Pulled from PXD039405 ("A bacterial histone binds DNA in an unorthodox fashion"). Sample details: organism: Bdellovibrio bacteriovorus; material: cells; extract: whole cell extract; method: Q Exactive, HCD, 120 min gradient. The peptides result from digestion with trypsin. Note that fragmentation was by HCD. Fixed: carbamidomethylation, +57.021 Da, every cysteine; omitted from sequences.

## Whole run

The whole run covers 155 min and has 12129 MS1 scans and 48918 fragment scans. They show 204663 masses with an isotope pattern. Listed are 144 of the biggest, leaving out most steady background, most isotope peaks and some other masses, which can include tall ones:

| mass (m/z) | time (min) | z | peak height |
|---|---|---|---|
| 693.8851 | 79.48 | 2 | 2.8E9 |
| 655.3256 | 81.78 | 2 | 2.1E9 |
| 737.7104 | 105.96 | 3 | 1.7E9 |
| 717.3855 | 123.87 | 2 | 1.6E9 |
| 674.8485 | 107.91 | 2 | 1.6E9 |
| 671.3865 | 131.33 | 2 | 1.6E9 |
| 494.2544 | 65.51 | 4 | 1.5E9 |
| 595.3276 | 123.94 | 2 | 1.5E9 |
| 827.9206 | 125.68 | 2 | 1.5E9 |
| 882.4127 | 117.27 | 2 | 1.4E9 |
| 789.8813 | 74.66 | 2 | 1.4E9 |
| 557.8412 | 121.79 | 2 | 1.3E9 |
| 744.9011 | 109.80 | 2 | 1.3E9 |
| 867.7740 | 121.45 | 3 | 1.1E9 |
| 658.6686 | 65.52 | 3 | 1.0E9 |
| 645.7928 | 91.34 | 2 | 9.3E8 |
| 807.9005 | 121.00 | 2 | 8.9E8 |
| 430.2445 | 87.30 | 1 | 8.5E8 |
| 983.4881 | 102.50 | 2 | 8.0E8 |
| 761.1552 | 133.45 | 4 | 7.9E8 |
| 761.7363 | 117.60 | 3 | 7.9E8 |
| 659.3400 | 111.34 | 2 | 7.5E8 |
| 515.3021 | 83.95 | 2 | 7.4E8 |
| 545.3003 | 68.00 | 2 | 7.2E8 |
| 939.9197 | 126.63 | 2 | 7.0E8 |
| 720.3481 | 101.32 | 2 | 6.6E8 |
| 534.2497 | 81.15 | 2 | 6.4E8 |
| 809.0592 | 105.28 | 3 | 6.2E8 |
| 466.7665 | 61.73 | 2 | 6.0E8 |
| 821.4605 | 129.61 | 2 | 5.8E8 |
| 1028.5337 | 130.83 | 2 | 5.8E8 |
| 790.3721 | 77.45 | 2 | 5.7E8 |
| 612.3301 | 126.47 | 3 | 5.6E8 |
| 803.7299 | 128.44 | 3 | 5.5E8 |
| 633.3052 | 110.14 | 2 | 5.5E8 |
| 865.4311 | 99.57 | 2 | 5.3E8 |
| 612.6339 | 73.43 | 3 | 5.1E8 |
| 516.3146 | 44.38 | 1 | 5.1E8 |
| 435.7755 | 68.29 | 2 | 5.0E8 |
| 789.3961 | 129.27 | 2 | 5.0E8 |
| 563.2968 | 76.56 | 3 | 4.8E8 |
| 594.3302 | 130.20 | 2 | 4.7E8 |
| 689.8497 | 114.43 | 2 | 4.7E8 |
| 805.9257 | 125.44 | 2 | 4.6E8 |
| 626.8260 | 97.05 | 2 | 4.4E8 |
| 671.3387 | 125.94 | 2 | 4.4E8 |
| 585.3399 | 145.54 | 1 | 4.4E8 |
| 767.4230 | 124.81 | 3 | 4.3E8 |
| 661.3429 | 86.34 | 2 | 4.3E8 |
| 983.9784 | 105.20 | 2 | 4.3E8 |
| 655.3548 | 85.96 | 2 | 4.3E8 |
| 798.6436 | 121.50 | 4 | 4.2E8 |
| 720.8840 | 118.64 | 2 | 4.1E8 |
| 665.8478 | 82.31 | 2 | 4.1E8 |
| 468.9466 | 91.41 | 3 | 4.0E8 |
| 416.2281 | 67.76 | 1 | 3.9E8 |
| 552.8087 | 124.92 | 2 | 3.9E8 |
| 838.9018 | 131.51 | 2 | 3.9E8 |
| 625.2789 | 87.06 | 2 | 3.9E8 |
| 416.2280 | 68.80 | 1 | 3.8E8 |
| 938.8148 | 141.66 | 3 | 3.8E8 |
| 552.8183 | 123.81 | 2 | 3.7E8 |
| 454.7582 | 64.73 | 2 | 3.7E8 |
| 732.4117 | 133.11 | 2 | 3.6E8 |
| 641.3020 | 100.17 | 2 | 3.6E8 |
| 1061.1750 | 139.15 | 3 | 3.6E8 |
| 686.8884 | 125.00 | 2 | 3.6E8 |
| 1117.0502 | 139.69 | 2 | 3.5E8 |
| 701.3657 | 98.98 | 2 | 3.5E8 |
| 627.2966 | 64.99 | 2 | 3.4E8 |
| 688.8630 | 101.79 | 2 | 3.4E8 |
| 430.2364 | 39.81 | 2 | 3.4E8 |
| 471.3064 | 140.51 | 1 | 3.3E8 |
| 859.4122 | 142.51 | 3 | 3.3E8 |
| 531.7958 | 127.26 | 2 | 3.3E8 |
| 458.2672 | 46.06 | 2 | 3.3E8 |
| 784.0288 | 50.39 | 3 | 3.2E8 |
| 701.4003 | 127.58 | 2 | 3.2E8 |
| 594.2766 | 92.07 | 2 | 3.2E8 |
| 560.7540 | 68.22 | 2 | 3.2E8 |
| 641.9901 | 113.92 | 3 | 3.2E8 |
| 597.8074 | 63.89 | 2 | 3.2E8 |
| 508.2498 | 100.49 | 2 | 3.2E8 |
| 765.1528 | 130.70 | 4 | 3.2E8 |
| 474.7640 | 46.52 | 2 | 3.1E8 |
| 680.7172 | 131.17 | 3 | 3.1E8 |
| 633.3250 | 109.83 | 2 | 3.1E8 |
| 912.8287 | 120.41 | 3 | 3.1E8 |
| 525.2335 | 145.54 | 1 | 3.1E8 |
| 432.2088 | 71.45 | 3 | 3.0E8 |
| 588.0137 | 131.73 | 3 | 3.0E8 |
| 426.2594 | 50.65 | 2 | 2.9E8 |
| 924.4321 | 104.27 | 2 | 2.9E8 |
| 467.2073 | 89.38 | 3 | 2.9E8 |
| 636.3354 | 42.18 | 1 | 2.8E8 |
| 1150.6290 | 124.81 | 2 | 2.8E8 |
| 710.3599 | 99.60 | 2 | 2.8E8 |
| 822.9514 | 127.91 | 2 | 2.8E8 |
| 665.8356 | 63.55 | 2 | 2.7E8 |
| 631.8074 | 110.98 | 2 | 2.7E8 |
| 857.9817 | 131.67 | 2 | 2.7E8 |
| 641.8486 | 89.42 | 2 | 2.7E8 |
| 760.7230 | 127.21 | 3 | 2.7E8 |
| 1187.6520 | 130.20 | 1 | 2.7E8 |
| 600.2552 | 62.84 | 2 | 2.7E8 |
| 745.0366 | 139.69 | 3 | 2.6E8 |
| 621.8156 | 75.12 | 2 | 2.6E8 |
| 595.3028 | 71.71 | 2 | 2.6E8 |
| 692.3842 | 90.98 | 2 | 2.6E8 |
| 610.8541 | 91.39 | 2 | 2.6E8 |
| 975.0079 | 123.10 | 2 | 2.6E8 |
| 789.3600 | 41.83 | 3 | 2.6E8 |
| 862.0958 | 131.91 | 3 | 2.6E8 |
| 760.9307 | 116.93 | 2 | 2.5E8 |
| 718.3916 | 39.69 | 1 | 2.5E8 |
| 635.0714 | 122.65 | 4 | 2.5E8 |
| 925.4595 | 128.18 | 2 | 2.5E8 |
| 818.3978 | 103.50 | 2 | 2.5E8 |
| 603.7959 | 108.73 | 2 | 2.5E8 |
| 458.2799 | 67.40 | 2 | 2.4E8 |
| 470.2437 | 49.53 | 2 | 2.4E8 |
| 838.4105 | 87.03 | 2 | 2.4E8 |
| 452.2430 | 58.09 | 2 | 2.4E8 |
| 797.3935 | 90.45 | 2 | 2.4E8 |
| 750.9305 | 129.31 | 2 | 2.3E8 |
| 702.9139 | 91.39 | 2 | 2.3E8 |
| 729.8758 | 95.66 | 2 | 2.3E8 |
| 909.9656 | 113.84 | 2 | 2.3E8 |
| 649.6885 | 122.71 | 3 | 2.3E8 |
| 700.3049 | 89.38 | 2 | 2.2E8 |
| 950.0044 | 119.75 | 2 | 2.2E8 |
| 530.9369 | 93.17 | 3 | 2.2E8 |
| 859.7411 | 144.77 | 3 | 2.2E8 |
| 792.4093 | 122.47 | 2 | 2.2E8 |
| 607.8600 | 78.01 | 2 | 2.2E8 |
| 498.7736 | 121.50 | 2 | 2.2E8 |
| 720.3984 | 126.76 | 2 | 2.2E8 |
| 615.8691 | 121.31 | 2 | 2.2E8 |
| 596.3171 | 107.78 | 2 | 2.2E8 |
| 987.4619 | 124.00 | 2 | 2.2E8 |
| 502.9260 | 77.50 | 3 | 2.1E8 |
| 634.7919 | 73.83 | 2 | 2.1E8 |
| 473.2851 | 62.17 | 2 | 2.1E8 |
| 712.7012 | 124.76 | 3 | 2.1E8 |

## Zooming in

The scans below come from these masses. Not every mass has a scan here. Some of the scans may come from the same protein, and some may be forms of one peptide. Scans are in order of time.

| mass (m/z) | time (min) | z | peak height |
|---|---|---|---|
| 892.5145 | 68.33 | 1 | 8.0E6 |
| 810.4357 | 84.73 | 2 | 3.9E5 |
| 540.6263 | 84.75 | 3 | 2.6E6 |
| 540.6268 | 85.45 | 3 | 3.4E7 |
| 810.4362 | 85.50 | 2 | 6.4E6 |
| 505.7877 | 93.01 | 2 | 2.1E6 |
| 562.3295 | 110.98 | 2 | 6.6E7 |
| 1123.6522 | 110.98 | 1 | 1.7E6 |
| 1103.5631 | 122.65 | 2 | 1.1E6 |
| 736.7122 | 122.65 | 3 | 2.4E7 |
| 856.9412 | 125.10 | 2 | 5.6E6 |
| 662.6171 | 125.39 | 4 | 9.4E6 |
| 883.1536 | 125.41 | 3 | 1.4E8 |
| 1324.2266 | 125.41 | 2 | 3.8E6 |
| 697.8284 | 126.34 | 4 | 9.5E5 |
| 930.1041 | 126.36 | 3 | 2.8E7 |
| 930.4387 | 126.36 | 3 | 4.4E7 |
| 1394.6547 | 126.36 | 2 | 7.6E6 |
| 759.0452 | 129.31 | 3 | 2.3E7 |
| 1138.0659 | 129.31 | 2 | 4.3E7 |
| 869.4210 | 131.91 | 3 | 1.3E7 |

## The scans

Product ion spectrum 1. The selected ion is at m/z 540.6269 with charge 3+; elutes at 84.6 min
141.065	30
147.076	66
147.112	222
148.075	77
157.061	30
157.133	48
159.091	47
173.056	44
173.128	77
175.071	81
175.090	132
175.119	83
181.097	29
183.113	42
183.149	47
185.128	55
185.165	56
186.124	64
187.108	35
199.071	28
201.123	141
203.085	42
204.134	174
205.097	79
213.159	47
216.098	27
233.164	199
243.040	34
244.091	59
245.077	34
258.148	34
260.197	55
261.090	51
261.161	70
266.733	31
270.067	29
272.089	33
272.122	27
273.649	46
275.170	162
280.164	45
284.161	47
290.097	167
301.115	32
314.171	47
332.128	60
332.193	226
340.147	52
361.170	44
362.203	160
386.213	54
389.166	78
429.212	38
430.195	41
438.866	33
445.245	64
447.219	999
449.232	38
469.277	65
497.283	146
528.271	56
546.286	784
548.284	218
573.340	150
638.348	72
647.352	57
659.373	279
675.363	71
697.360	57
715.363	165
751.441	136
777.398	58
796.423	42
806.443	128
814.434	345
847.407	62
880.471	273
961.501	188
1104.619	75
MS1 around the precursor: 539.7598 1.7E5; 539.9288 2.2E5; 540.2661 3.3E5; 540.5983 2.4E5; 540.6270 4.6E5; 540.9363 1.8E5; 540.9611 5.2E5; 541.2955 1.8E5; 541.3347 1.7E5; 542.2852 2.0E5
Best hit: SSDVKPTVFLVDGAGK
ID confidence: 0.99
Fragment matches: 147.08 a2, 147.11 y1, 157.06 b2-H2O, 173.06 internal DG, 173.13 internal TV-CO, 175.07 b2, 183.11 internal TV-H2O, 185.17 internal LV-CO, 186.12 y2-H2O, 187.11 y2-NH3, 201.12 internal TV, 204.13 y2, 213.16 internal LV, 233.16 internal FL-CO, 244.09 internal DGA, 258.15 y3-NH3, 261.16 internal FL, 272.09 b3-H2O, 272.12 internal VDG, 273.65 y6^2, 275.17 y3, 290.10 b3, 301.12 internal DGAG, 332.19 y4, 361.17 a4, 389.17 b4, 429.21 y5-H2O, 430.20 y5-NH3, 445.25 internal PTVF, 447.22 y5, 528.27 y6-H2O, 546.29 y6, 659.37 y7, 697.36 b7-H2O, 715.36 b7, 796.42 b8-H2O, 806.44 y8, 814.43 b8, 961.50 b9

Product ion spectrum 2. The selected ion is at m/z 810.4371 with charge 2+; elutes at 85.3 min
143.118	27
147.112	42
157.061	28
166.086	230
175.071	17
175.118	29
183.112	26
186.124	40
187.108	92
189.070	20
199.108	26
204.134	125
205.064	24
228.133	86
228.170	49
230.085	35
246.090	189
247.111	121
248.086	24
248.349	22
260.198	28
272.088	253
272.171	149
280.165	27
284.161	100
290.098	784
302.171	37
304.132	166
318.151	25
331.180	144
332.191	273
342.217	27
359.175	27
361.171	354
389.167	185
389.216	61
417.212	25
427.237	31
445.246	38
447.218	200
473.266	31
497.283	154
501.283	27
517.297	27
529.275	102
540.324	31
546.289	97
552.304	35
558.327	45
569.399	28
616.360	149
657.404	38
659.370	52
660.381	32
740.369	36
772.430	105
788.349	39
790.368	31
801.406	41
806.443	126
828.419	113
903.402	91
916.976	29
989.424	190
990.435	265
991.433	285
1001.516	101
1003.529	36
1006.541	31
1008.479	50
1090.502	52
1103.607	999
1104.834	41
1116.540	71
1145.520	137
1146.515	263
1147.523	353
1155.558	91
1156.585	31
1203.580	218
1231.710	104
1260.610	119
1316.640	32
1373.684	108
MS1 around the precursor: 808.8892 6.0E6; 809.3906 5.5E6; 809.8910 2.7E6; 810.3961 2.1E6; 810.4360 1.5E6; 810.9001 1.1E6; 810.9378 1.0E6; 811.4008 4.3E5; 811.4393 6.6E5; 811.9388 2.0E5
Same neutral mass as scan 1, in a different charge state. Recurring here: that scan's b4, y1, y2, y4, y5, y6, y7 and y8.
Best hit: SSDVKPTVFLVDGAGK
ID confidence: 0.99
Fragment matches: 147.11 y1, 157.06 b2-H2O, 175.07 b2, 186.12 y2-H2O, 187.11 y2-NH3, 199.11 internal PT, 204.13 y2, 228.17 internal VK, 272.09 b3-H2O, 290.10 b3, 332.19 y4, 361.17 a4, 389.17 b4, 445.25 internal PTVF, 447.22 y5, 529.28 b10-NH3^2, 546.29 y6, 552.30 y11^2, 558.33 internal PTVFL, 616.36 y12^2, 659.37 y7, 806.44 y8, 1006.54 y10, 1103.61 y11, 1231.71 y12
Another precursor seems to contribute: MGGLLGVSNGSDQEPR/2 at m/z 808.89, with 175.12 y1, 189.07 b2, 246.09 b3, 272.17 y2, 359.18 b4, 788.35 y7, 989.42 y9, 1145.52 y11

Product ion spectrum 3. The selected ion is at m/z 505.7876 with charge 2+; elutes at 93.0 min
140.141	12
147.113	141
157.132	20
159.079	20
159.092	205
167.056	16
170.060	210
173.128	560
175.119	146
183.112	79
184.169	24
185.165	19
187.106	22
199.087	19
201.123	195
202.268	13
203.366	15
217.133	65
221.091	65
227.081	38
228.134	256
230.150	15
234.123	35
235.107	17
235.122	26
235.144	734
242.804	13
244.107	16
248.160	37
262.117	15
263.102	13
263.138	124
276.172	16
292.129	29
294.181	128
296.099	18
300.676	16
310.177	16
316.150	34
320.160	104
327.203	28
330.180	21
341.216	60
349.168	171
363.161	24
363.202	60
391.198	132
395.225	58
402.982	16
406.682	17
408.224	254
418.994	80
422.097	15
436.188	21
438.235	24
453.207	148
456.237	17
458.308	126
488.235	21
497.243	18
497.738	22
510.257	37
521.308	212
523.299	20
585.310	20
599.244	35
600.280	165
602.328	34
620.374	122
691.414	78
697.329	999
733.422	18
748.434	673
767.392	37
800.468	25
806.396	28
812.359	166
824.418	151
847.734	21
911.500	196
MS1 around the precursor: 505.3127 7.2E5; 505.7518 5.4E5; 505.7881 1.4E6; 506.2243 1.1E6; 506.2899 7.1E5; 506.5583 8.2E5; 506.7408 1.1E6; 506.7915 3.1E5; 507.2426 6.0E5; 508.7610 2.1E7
Best hit: VYGAVLNFK
ID confidence: 0.99
Fragment matches: 147.11 y1, 228.13 internal GAV, 235.14 a2, 263.14 b2, 276.17 y2-H2O, 292.13 internal YGA, 294.18 y2, 320.16 b3, 327.20 internal VLN, 341.22 internal GAVL, 363.20 a4, 391.20 b4, 408.22 y3, 521.31 y4, 620.37 y5, 691.41 y6, 748.43 y7, 911.50 y8

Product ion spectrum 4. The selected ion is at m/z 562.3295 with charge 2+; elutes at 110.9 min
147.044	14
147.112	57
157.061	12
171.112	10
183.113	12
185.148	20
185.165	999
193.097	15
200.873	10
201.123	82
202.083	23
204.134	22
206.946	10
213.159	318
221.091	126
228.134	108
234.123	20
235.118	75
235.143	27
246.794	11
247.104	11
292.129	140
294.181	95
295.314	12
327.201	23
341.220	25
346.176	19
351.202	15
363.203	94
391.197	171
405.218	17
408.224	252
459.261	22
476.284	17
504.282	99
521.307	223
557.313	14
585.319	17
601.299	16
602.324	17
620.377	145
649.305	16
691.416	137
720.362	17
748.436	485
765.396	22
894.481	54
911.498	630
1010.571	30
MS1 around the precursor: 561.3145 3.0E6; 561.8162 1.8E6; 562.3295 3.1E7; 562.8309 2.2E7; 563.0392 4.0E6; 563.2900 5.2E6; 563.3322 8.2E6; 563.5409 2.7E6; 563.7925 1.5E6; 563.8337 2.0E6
Relative to scan 3, this peptide measures about 113.08 Da heavier. Shared peaks include that scan's y1, y2, y3, y4, y5, y6, y7 and y8. Moved by the same mass: that scan's b4 to 504.28 (b5 here).
Best hit: LVYGAVLNFK
ID confidence: 0.99
Fragment matches: 147.11 y1, 171.11 internal AV, 185.17 a2, 193.10 internal YG-CO, 213.16 b2, 221.09 internal YG, 228.13 internal LN, 292.13 internal YGA, 294.18 y2, 327.20 internal VLN, 341.22 internal GAVL, 391.20 y3-NH3, 408.22 y3, 476.28 a5, 504.28 b5, 521.31 y4, 620.38 y5, 691.42 y6, 748.44 y7, 894.48 y8-NH3, 911.50 y8, 1010.57 y9

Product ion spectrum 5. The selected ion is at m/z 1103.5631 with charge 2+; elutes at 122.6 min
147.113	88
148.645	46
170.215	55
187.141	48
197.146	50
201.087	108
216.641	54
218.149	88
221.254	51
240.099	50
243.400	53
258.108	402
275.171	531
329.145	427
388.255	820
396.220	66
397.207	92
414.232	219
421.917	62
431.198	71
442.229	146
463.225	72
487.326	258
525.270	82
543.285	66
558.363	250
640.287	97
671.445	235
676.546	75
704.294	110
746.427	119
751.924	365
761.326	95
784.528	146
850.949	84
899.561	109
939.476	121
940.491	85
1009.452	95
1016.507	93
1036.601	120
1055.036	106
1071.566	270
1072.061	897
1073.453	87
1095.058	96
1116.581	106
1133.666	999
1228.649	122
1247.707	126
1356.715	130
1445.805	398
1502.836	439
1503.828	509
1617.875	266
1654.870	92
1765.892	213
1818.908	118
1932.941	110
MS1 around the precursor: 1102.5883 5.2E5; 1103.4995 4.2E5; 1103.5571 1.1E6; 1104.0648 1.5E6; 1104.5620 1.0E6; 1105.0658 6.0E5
Best hit: AGEALM[Oxidation]DGPTNPHDILAVLGAK
ID confidence: 0.99
Fragment matches: 147.11 y1, 201.09 internal EA, 218.15 y2, 240.10 b3-H2O, 258.11 b3, 275.17 y3, 329.15 b4, 388.26 y4, 414.23 a5, 442.23 b5, 487.33 y5, 525.27 b6-CH4SO, 558.36 y6, 671.45 y7, 704.29 b7, 751.92 y15^2, 784.53 y8, 899.56 y9, 1009.45 b11-CH4SO, 1036.60 y10, 1071.57 parent-CH4SO^2, 1073.45 b11, 1095.06 parent-NH3^2, 1133.67 y11, 1247.71 y12, 1445.81 y14, 1502.84 y15, 1503.83 y15 iso1, 1617.88 y16

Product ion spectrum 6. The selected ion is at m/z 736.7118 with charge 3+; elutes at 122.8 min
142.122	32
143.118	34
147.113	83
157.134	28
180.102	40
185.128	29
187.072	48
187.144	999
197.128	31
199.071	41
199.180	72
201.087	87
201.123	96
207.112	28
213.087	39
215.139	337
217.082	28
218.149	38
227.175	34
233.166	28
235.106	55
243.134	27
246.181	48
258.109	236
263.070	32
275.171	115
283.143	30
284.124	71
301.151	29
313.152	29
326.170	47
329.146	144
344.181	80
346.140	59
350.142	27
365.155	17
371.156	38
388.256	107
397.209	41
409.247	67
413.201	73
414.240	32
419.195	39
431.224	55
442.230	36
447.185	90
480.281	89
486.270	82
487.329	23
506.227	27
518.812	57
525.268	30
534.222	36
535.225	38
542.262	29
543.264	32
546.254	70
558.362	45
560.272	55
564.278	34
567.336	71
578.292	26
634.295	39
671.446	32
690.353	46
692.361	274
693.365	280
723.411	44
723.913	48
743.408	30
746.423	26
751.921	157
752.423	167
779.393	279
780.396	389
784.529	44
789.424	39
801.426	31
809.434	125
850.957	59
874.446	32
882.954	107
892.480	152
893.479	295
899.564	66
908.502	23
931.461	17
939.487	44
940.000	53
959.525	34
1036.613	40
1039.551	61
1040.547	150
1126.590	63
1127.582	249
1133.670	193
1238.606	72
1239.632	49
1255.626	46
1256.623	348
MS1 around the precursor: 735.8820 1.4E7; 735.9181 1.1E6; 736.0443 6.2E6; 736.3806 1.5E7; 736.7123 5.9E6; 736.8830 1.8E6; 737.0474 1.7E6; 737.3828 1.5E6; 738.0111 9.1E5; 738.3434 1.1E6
Best hit: AGEALM[Oxidation]DGPTNPHDILAVLGAK picked at isotope +2
ID confidence: 0.99
Fragment matches: 147.11 y1, 201.12 y2-NH3, 218.15 y2, 258.11 b3, 275.17 y3, 301.15 a4, 313.15 internal PTN, 329.15 b4, 371.16 internal DGPT, 388.26 y4, 442.23 b5, 487.33 y5, 518.81 y10^2, 525.27 b6-CH4SO, 558.36 y6, 567.34 y11^2, 671.45 y7, 723.41 y14^2, 723.91 y14^2 iso1, 743.41 y15-NH3^2, 751.92 y15^2, 752.42 y15^2 iso1, 784.53 y8, 809.43 y16^2, 850.96 y17-CH4SO^2, 874.45 y17-NH3^2, 882.95 y17^2, 899.56 y9, 939.49 y18^2, 1036.61 y10, 1133.67 y11

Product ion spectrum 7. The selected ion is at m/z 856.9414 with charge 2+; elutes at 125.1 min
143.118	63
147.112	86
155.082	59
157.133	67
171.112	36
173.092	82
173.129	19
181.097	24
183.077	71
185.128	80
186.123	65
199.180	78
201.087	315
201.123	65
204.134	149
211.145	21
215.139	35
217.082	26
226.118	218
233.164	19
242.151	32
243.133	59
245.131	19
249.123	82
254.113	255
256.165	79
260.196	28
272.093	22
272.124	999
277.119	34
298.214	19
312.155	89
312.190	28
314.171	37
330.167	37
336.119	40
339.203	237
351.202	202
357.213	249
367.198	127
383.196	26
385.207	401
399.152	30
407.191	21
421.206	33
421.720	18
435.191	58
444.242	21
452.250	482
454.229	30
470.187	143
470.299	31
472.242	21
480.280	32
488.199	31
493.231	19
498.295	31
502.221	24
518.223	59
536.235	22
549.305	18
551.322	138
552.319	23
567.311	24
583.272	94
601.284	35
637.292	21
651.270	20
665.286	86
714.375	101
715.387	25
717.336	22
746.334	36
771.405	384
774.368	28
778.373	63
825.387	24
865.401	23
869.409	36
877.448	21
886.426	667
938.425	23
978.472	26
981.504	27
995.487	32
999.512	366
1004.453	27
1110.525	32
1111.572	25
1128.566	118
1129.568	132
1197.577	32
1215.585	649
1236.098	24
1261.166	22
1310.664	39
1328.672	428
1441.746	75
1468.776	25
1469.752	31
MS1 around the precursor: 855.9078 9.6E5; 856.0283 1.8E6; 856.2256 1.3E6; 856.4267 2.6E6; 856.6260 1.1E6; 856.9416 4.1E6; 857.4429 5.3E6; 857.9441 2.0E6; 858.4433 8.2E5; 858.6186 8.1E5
Best hit: EAAIISEIDGYVTFGK
ID confidence: 0.99
Fragment matches: 147.11 y1, 157.13 internal AI-CO, 173.09 a2, 173.13 internal IS-CO, 183.08 b2-H2O, 185.13 internal AI, 186.12 y2-H2O, 201.09 b2, 201.12 internal IS, 204.13 y2, 215.14 internal EI-CO, 217.08 internal SE, 243.13 internal EI, 249.12 internal TF, 254.11 b3-H2O, 256.17 internal AAI, 272.12 b3, 298.21 internal AII, 312.16 internal ISE-H2O, 330.17 internal ISE, 336.12 internal DGY, 351.20 y3, 357.21 a4, 367.20 b4-H2O, 385.21 b4, 421.21 internal GYVT, 452.25 y4, 470.30 a5, 480.28 b5-H2O, 498.30 b5, 551.32 y5, 567.31 b6-H2O, 714.38 b7, 771.41 y7, 869.41 y8-NH3, 886.43 y8, 981.50 b10-H2O, 999.51 b10, 1128.57 y10, 1129.57 y10 iso1, 1197.58 y11-H2O, 1215.59 y11, 1310.66 y12-H2O, 1328.67 y12, 1441.75 y13

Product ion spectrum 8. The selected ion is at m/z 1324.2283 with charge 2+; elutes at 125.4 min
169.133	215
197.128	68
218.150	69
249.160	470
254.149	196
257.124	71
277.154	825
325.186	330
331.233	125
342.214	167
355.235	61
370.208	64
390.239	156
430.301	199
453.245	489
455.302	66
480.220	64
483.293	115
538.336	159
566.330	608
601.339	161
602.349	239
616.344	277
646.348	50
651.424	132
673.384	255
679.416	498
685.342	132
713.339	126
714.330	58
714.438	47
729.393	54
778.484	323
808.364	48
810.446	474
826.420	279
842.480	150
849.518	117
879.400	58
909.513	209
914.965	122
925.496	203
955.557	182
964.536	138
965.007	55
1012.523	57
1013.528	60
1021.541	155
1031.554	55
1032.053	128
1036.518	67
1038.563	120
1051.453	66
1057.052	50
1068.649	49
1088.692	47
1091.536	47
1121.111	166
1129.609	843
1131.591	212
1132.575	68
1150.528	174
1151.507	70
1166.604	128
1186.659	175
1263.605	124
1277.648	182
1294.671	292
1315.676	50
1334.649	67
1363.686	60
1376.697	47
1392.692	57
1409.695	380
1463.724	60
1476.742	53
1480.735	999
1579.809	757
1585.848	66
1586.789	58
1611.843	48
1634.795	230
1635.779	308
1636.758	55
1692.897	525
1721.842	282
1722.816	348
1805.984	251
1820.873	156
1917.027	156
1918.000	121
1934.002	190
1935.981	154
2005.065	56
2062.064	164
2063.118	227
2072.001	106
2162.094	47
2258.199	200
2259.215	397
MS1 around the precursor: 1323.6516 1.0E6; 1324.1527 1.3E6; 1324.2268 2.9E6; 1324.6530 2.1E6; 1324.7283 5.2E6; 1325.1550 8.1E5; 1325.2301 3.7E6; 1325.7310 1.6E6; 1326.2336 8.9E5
Best hit: YLIPVGAQLLVADQQEVHAGDVIAK
ID confidence: 0.99
Fragment matches: 169.13 internal PV-CO, 197.13 internal PV, 218.15 y2, 249.16 a2, 254.15 internal PVG, 257.12 internal QQ, 277.15 b2, 325.19 internal PVGA, 331.23 y3, 355.24 internal QLL, 370.21 internal GAQL, 390.24 b3, 430.30 y4, 453.25 internal PVGAQ, 566.33 internal PVGAQL, 602.35 y6, 673.38 y7, 810.45 y8, 842.48 b8, 909.51 y9, 955.56 b9, 1021.54 y10-NH3, 1031.55 y20^2, 1032.05 y20^2 iso1, 1038.56 y10, 1068.65 b10, 1121.11 y22-NH3^2, 1129.61 y22^2, 1166.60 y11, 1277.65 y12-NH3, 1294.67 y12, 1392.69 y13-NH3, 1409.70 y13, 1463.72 y14-NH3, 1480.74 y14, 1579.81 y15, 1692.90 y16, 1805.98 y17, 1917.03 y18-NH3, 1934.00 y18, 2005.07 y19, 2062.06 y20, 2258.20 y22, 2259.22 y22 iso1

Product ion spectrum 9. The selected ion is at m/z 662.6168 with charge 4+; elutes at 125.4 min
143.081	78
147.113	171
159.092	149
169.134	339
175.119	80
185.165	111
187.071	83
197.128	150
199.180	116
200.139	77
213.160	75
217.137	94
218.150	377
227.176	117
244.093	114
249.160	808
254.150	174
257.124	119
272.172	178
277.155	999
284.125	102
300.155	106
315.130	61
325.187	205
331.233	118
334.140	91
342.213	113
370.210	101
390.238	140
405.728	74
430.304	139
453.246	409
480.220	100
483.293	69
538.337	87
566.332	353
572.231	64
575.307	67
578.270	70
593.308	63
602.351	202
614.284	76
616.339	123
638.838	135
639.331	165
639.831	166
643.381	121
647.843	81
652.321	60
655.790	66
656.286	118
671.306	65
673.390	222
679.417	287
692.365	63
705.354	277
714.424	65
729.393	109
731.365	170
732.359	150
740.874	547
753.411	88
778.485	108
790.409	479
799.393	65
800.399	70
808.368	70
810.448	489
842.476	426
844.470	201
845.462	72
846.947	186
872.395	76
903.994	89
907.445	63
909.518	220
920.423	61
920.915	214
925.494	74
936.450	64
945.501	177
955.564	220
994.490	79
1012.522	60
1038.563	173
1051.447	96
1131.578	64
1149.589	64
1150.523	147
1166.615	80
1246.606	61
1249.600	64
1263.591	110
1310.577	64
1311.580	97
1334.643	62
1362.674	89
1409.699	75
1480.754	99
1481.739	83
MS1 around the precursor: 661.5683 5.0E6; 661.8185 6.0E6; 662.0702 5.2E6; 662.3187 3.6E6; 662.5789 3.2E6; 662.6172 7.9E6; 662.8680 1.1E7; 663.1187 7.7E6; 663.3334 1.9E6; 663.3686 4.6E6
The same neutral mass as scan 8, in a different charge state and at about the same time. Shared peaks include that scan's y6, y7, y8, y9, y10, y11, y13 and y14.
Best hit: YLIPVGAQLLVADQQEVHAGDVIAK
ID confidence: 0.99
Fragment matches: 147.11 y1, 169.13 internal PV-CO, 185.17 internal LV-CO, 187.07 internal AD, 197.13 internal PV, 199.18 internal LI-CO, 200.14 y2-H2O, 213.16 internal LV, 218.15 y2, 227.18 internal LI, 244.09 internal DQ, 249.16 a2, 254.15 internal PVG, 257.12 internal QQ, 277.16 b2, 315.13 internal ADQ, 325.19 internal PVGA, 331.23 y3, 370.21 internal GAQL, 390.24 b3, 405.73 y8^2, 430.30 y4, 453.25 internal PVGAQ, 566.33 internal PVGAQL, 602.35 y6, 638.84 y12-H2O^2, 639.33 y12-NH3^2, 639.83 y12-NH3^2 iso1, 643.38 b6, 647.84 y12^2, 673.39 y7, 705.35 y13^2, 714.42 b7, 732.36 y14-NH3^2, 740.87 y14^2, 753.41 y22^3, 790.41 y15^2, 810.45 y8, 842.48 b8, 846.95 y16^2, 909.52 y9, 955.56 b9, 1038.56 y10, 1149.59 y11-NH3, 1166.62 y11, 1409.70 y13, 1480.75 y14

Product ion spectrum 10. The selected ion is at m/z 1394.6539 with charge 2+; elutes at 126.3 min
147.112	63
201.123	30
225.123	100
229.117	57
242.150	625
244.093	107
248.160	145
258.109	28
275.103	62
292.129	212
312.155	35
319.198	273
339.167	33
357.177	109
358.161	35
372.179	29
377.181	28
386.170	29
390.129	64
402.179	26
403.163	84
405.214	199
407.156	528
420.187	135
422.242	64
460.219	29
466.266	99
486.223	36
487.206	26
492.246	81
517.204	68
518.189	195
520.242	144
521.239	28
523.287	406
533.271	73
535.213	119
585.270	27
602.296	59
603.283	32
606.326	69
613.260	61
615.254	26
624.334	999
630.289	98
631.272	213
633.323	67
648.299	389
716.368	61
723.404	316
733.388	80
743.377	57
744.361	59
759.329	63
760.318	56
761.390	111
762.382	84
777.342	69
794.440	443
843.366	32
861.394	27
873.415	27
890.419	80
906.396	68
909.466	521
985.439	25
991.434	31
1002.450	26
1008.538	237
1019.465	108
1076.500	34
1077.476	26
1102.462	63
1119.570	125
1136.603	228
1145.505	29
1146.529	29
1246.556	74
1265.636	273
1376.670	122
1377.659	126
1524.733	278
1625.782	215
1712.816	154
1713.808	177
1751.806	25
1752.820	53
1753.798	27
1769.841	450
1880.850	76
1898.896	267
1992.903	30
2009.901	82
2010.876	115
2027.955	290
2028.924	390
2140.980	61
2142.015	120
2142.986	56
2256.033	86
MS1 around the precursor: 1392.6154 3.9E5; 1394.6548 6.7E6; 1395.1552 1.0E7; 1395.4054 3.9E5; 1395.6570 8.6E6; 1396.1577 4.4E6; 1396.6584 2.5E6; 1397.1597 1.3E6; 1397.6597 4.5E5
Best hit: IQYQDIEEGSTMQEQVDAVTGFATK
ID confidence: 0.99
Fragment matches: 147.11 y1, 201.12 internal VT, 225.12 b2-NH3, 229.12 internal DI, 242.15 b2, 244.09 internal QD, 248.16 y2, 258.11 internal QE, 292.13 internal QY, 319.20 y3, 357.18 internal QDI, 358.16 internal DIE, 372.18 internal IEE, 377.18 internal TGFA, 386.17 internal QEQ, 405.21 b3, 407.16 internal YQD, 420.19 internal QYQ, 466.27 y4, 486.22 internal QDIE, 487.21 internal DIEE, 517.20 internal MQEQ, 520.24 internal YQDI, 523.29 y5, 533.27 b4, 535.21 internal QYQD, 606.33 y6-H2O, 624.33 y6, 630.29 b5-H2O, 631.27 b5-NH3, 633.32 y12^2, 648.30 b5, 723.40 y7, 733.39 a6, 743.38 b6-H2O, 744.36 b6-NH3, 761.39 b6, 794.44 y8, 890.42 b7, 909.47 y9, 1002.45 b8-NH3, 1008.54 y10, 1019.47 b8, 1119.57 y11-NH3, 1136.60 y11, 1145.51 b10-H2O, 1246.56 b11-H2O, 1265.64 y12, 1376.67 y13-NH3, 1524.73 y14, 1625.78 y15, 1712.82 y16, 1713.81 y16 iso1, 1752.82 y17-NH3, 1769.84 y17, 1898.90 y18, 2009.90 y19-H2O, 2256.03 y21

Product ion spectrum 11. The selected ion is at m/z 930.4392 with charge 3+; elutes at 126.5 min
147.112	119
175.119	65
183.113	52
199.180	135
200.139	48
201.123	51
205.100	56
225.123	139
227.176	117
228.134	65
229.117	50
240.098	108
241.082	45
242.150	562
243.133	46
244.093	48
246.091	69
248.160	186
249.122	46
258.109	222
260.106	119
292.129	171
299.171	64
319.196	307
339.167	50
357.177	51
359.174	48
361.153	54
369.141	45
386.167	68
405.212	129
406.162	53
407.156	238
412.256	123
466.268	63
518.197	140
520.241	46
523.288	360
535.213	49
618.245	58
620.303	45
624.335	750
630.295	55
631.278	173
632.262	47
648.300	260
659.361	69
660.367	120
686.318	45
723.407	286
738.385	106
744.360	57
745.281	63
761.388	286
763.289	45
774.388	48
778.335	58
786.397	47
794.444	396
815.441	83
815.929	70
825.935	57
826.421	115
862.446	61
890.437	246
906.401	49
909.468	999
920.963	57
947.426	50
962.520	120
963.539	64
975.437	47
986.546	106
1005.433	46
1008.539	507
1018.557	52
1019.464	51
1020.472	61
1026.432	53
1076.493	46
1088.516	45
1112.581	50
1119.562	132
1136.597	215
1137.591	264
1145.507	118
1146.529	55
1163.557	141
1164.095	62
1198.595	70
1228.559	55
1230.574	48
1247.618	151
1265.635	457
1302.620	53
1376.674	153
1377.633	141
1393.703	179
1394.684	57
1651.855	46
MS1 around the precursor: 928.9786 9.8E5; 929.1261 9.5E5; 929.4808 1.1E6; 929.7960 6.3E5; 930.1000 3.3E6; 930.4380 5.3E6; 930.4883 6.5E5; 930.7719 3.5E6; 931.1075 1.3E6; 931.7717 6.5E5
Best hit: IQYQDIEEGSTMQEQVDAVTGFATK picked at isotope +1
ID confidence: 0.99
Fragment matches: 147.11 y1, 183.11 internal VT-H2O, 200.14 internal QV-CO, 201.12 internal VT, 225.12 b2-NH3, 228.13 internal QV, 229.12 internal DI, 240.10 internal QE-H2O, 242.15 b2, 243.13 internal IE, 244.09 internal QD, 248.16 y2, 258.11 internal QE, 260.11 internal MQ, 292.13 internal QY, 319.20 y3, 357.18 internal QDI, 361.15 internal TMQ, 386.17 internal QEQ, 405.21 b3, 407.16 internal YQD, 466.27 y4, 520.24 internal YQDI, 523.29 y5, 535.21 internal QYQD, 620.30 a5, 624.34 y6, 630.30 b5-H2O, 631.28 b5-NH3, 648.30 b5, 723.41 y7, 744.36 b6-NH3, 761.39 b6, 794.44 y8, 890.44 b7, 909.47 y9, 1008.54 y10, 1019.46 b8, 1020.47 b8 iso1, 1076.49 b9, 1119.56 y11-NH3, 1136.60 y11, 1137.59 y11 iso1, 1145.51 b10-H2O, 1247.62 y12-H2O, 1265.64 y12, 1376.67 y13-NH3, 1393.70 y13

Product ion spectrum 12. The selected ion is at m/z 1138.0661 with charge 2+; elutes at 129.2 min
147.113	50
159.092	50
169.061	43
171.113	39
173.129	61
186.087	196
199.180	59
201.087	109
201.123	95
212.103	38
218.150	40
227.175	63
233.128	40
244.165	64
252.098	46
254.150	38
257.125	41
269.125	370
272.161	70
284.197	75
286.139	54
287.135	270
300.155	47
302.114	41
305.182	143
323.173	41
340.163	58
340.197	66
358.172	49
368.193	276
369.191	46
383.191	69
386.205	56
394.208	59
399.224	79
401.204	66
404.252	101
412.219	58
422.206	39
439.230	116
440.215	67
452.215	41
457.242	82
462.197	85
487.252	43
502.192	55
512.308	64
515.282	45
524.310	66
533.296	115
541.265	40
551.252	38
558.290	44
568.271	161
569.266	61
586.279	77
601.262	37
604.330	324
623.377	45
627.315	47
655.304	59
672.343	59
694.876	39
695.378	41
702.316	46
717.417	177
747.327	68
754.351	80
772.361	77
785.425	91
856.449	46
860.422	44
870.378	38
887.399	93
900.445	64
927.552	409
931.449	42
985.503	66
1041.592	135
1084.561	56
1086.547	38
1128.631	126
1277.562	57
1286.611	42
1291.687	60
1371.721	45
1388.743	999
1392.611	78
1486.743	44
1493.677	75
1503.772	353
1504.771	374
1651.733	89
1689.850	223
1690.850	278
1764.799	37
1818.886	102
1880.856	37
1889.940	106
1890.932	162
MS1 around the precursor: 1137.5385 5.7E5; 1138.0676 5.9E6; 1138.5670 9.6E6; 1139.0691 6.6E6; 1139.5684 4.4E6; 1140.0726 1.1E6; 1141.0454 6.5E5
Best hit: GQTVAEWDPYSNPIIAEVSAK
ID confidence: 0.99
Fragment matches: 147.11 y1, 159.09 imm. W, 169.06 b2-NH3, 171.11 internal VA, 186.09 b2, 199.18 internal II-CO, 201.09 internal AE, 201.12 y2-NH3, 212.10 internal NP, 218.15 y2, 227.18 internal II, 254.15 internal TVA-H2O, 269.13 b3-H2O, 272.16 internal TVA, 287.14 b3, 300.16 internal VAE, 302.11 internal WD, 305.18 y3, 368.19 b4-H2O, 386.21 b4, 401.20 internal TVAE, 404.25 y4, 412.22 internal SNPI, 439.23 b5-H2O, 440.22 b5-NH3, 457.24 b5, 462.20 internal PYSN, 502.19 internal AEWD, 515.28 y5-H2O, 524.31 internal PIIAE, 533.30 y5, 558.29 a6, 568.27 b6-H2O, 586.28 b6, 604.33 y6, 623.38 internal PIIAEV, 694.88 y13^2, 695.38 y13^2 iso1, 717.42 y7, 754.35 b7-H2O, 772.36 b7, 887.40 b8, 927.55 y9, 1041.59 y10, 1128.63 y11, 1291.69 y12, 1371.72 y13-NH3, 1388.74 y13, 1486.74 y14-NH3, 1503.77 y14, 1504.77 y14 iso1, 1689.85 y15, 1690.85 y15 iso1, 1818.89 y16, 1889.94 y17, 1890.93 y17 iso1

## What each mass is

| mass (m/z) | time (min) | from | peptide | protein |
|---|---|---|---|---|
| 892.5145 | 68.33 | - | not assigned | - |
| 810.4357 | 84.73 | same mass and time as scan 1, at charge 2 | SSDVKPTVFLVDGAGK | rpoC |
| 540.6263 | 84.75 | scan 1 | SSDVKPTVFLVDGAGK | rpoC |
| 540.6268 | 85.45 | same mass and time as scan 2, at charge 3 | SSDVKPTVFLVDGAGK | rpoC |
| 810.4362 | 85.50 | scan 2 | SSDVKPTVFLVDGAGK | rpoC |
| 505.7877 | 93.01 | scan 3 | VYGAVLNFK | rpoC |
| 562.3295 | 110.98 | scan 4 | LVYGAVLNFK | rpoC |
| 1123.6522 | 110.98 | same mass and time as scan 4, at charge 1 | LVYGAVLNFK | rpoC |
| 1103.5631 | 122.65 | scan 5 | AGEALM[Oxidation]DGPTNPHDILAVLGAK | rpoC |
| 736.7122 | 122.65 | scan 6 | AGEALM[Oxidation]DGPTNPHDILAVLGAK picked at isotope +2 | rpoC |
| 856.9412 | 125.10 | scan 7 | EAAIISEIDGYVTFGK | rpoC |
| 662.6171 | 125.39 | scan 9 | YLIPVGAQLLVADQQEVHAGDVIAK | rpoC |
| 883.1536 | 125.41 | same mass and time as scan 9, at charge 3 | YLIPVGAQLLVADQQEVHAGDVIAK | rpoC |
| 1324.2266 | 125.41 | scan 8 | YLIPVGAQLLVADQQEVHAGDVIAK | rpoC |
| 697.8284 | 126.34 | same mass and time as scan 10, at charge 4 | IQYQDIEEGSTMQEQVDAVTGFATK | rpoC |
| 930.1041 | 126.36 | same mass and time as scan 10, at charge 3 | IQYQDIEEGSTMQEQVDAVTGFATK | rpoC |
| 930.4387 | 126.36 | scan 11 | IQYQDIEEGSTMQEQVDAVTGFATK picked at isotope +1 | rpoC |
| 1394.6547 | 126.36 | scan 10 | IQYQDIEEGSTMQEQVDAVTGFATK | rpoC |
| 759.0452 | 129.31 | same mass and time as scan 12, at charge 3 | GQTVAEWDPYSNPIIAEVSAK | rpoC |
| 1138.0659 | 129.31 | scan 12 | GQTVAEWDPYSNPIIAEVSAK | rpoC |
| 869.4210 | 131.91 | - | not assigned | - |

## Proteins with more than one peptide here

- Scans 1, 2, 3, 4, 5, 6, 7, 8, 9, 10, 11 and 12: 8 peptides of DNA-directed RNA polymerase subunit beta' (rpoC, Q6MJ10). These scans cover residues 983-992, 1000-1045, 1052-1067, 1080-1104, 1133-1148 and 1186-1207 of its 1375 residues.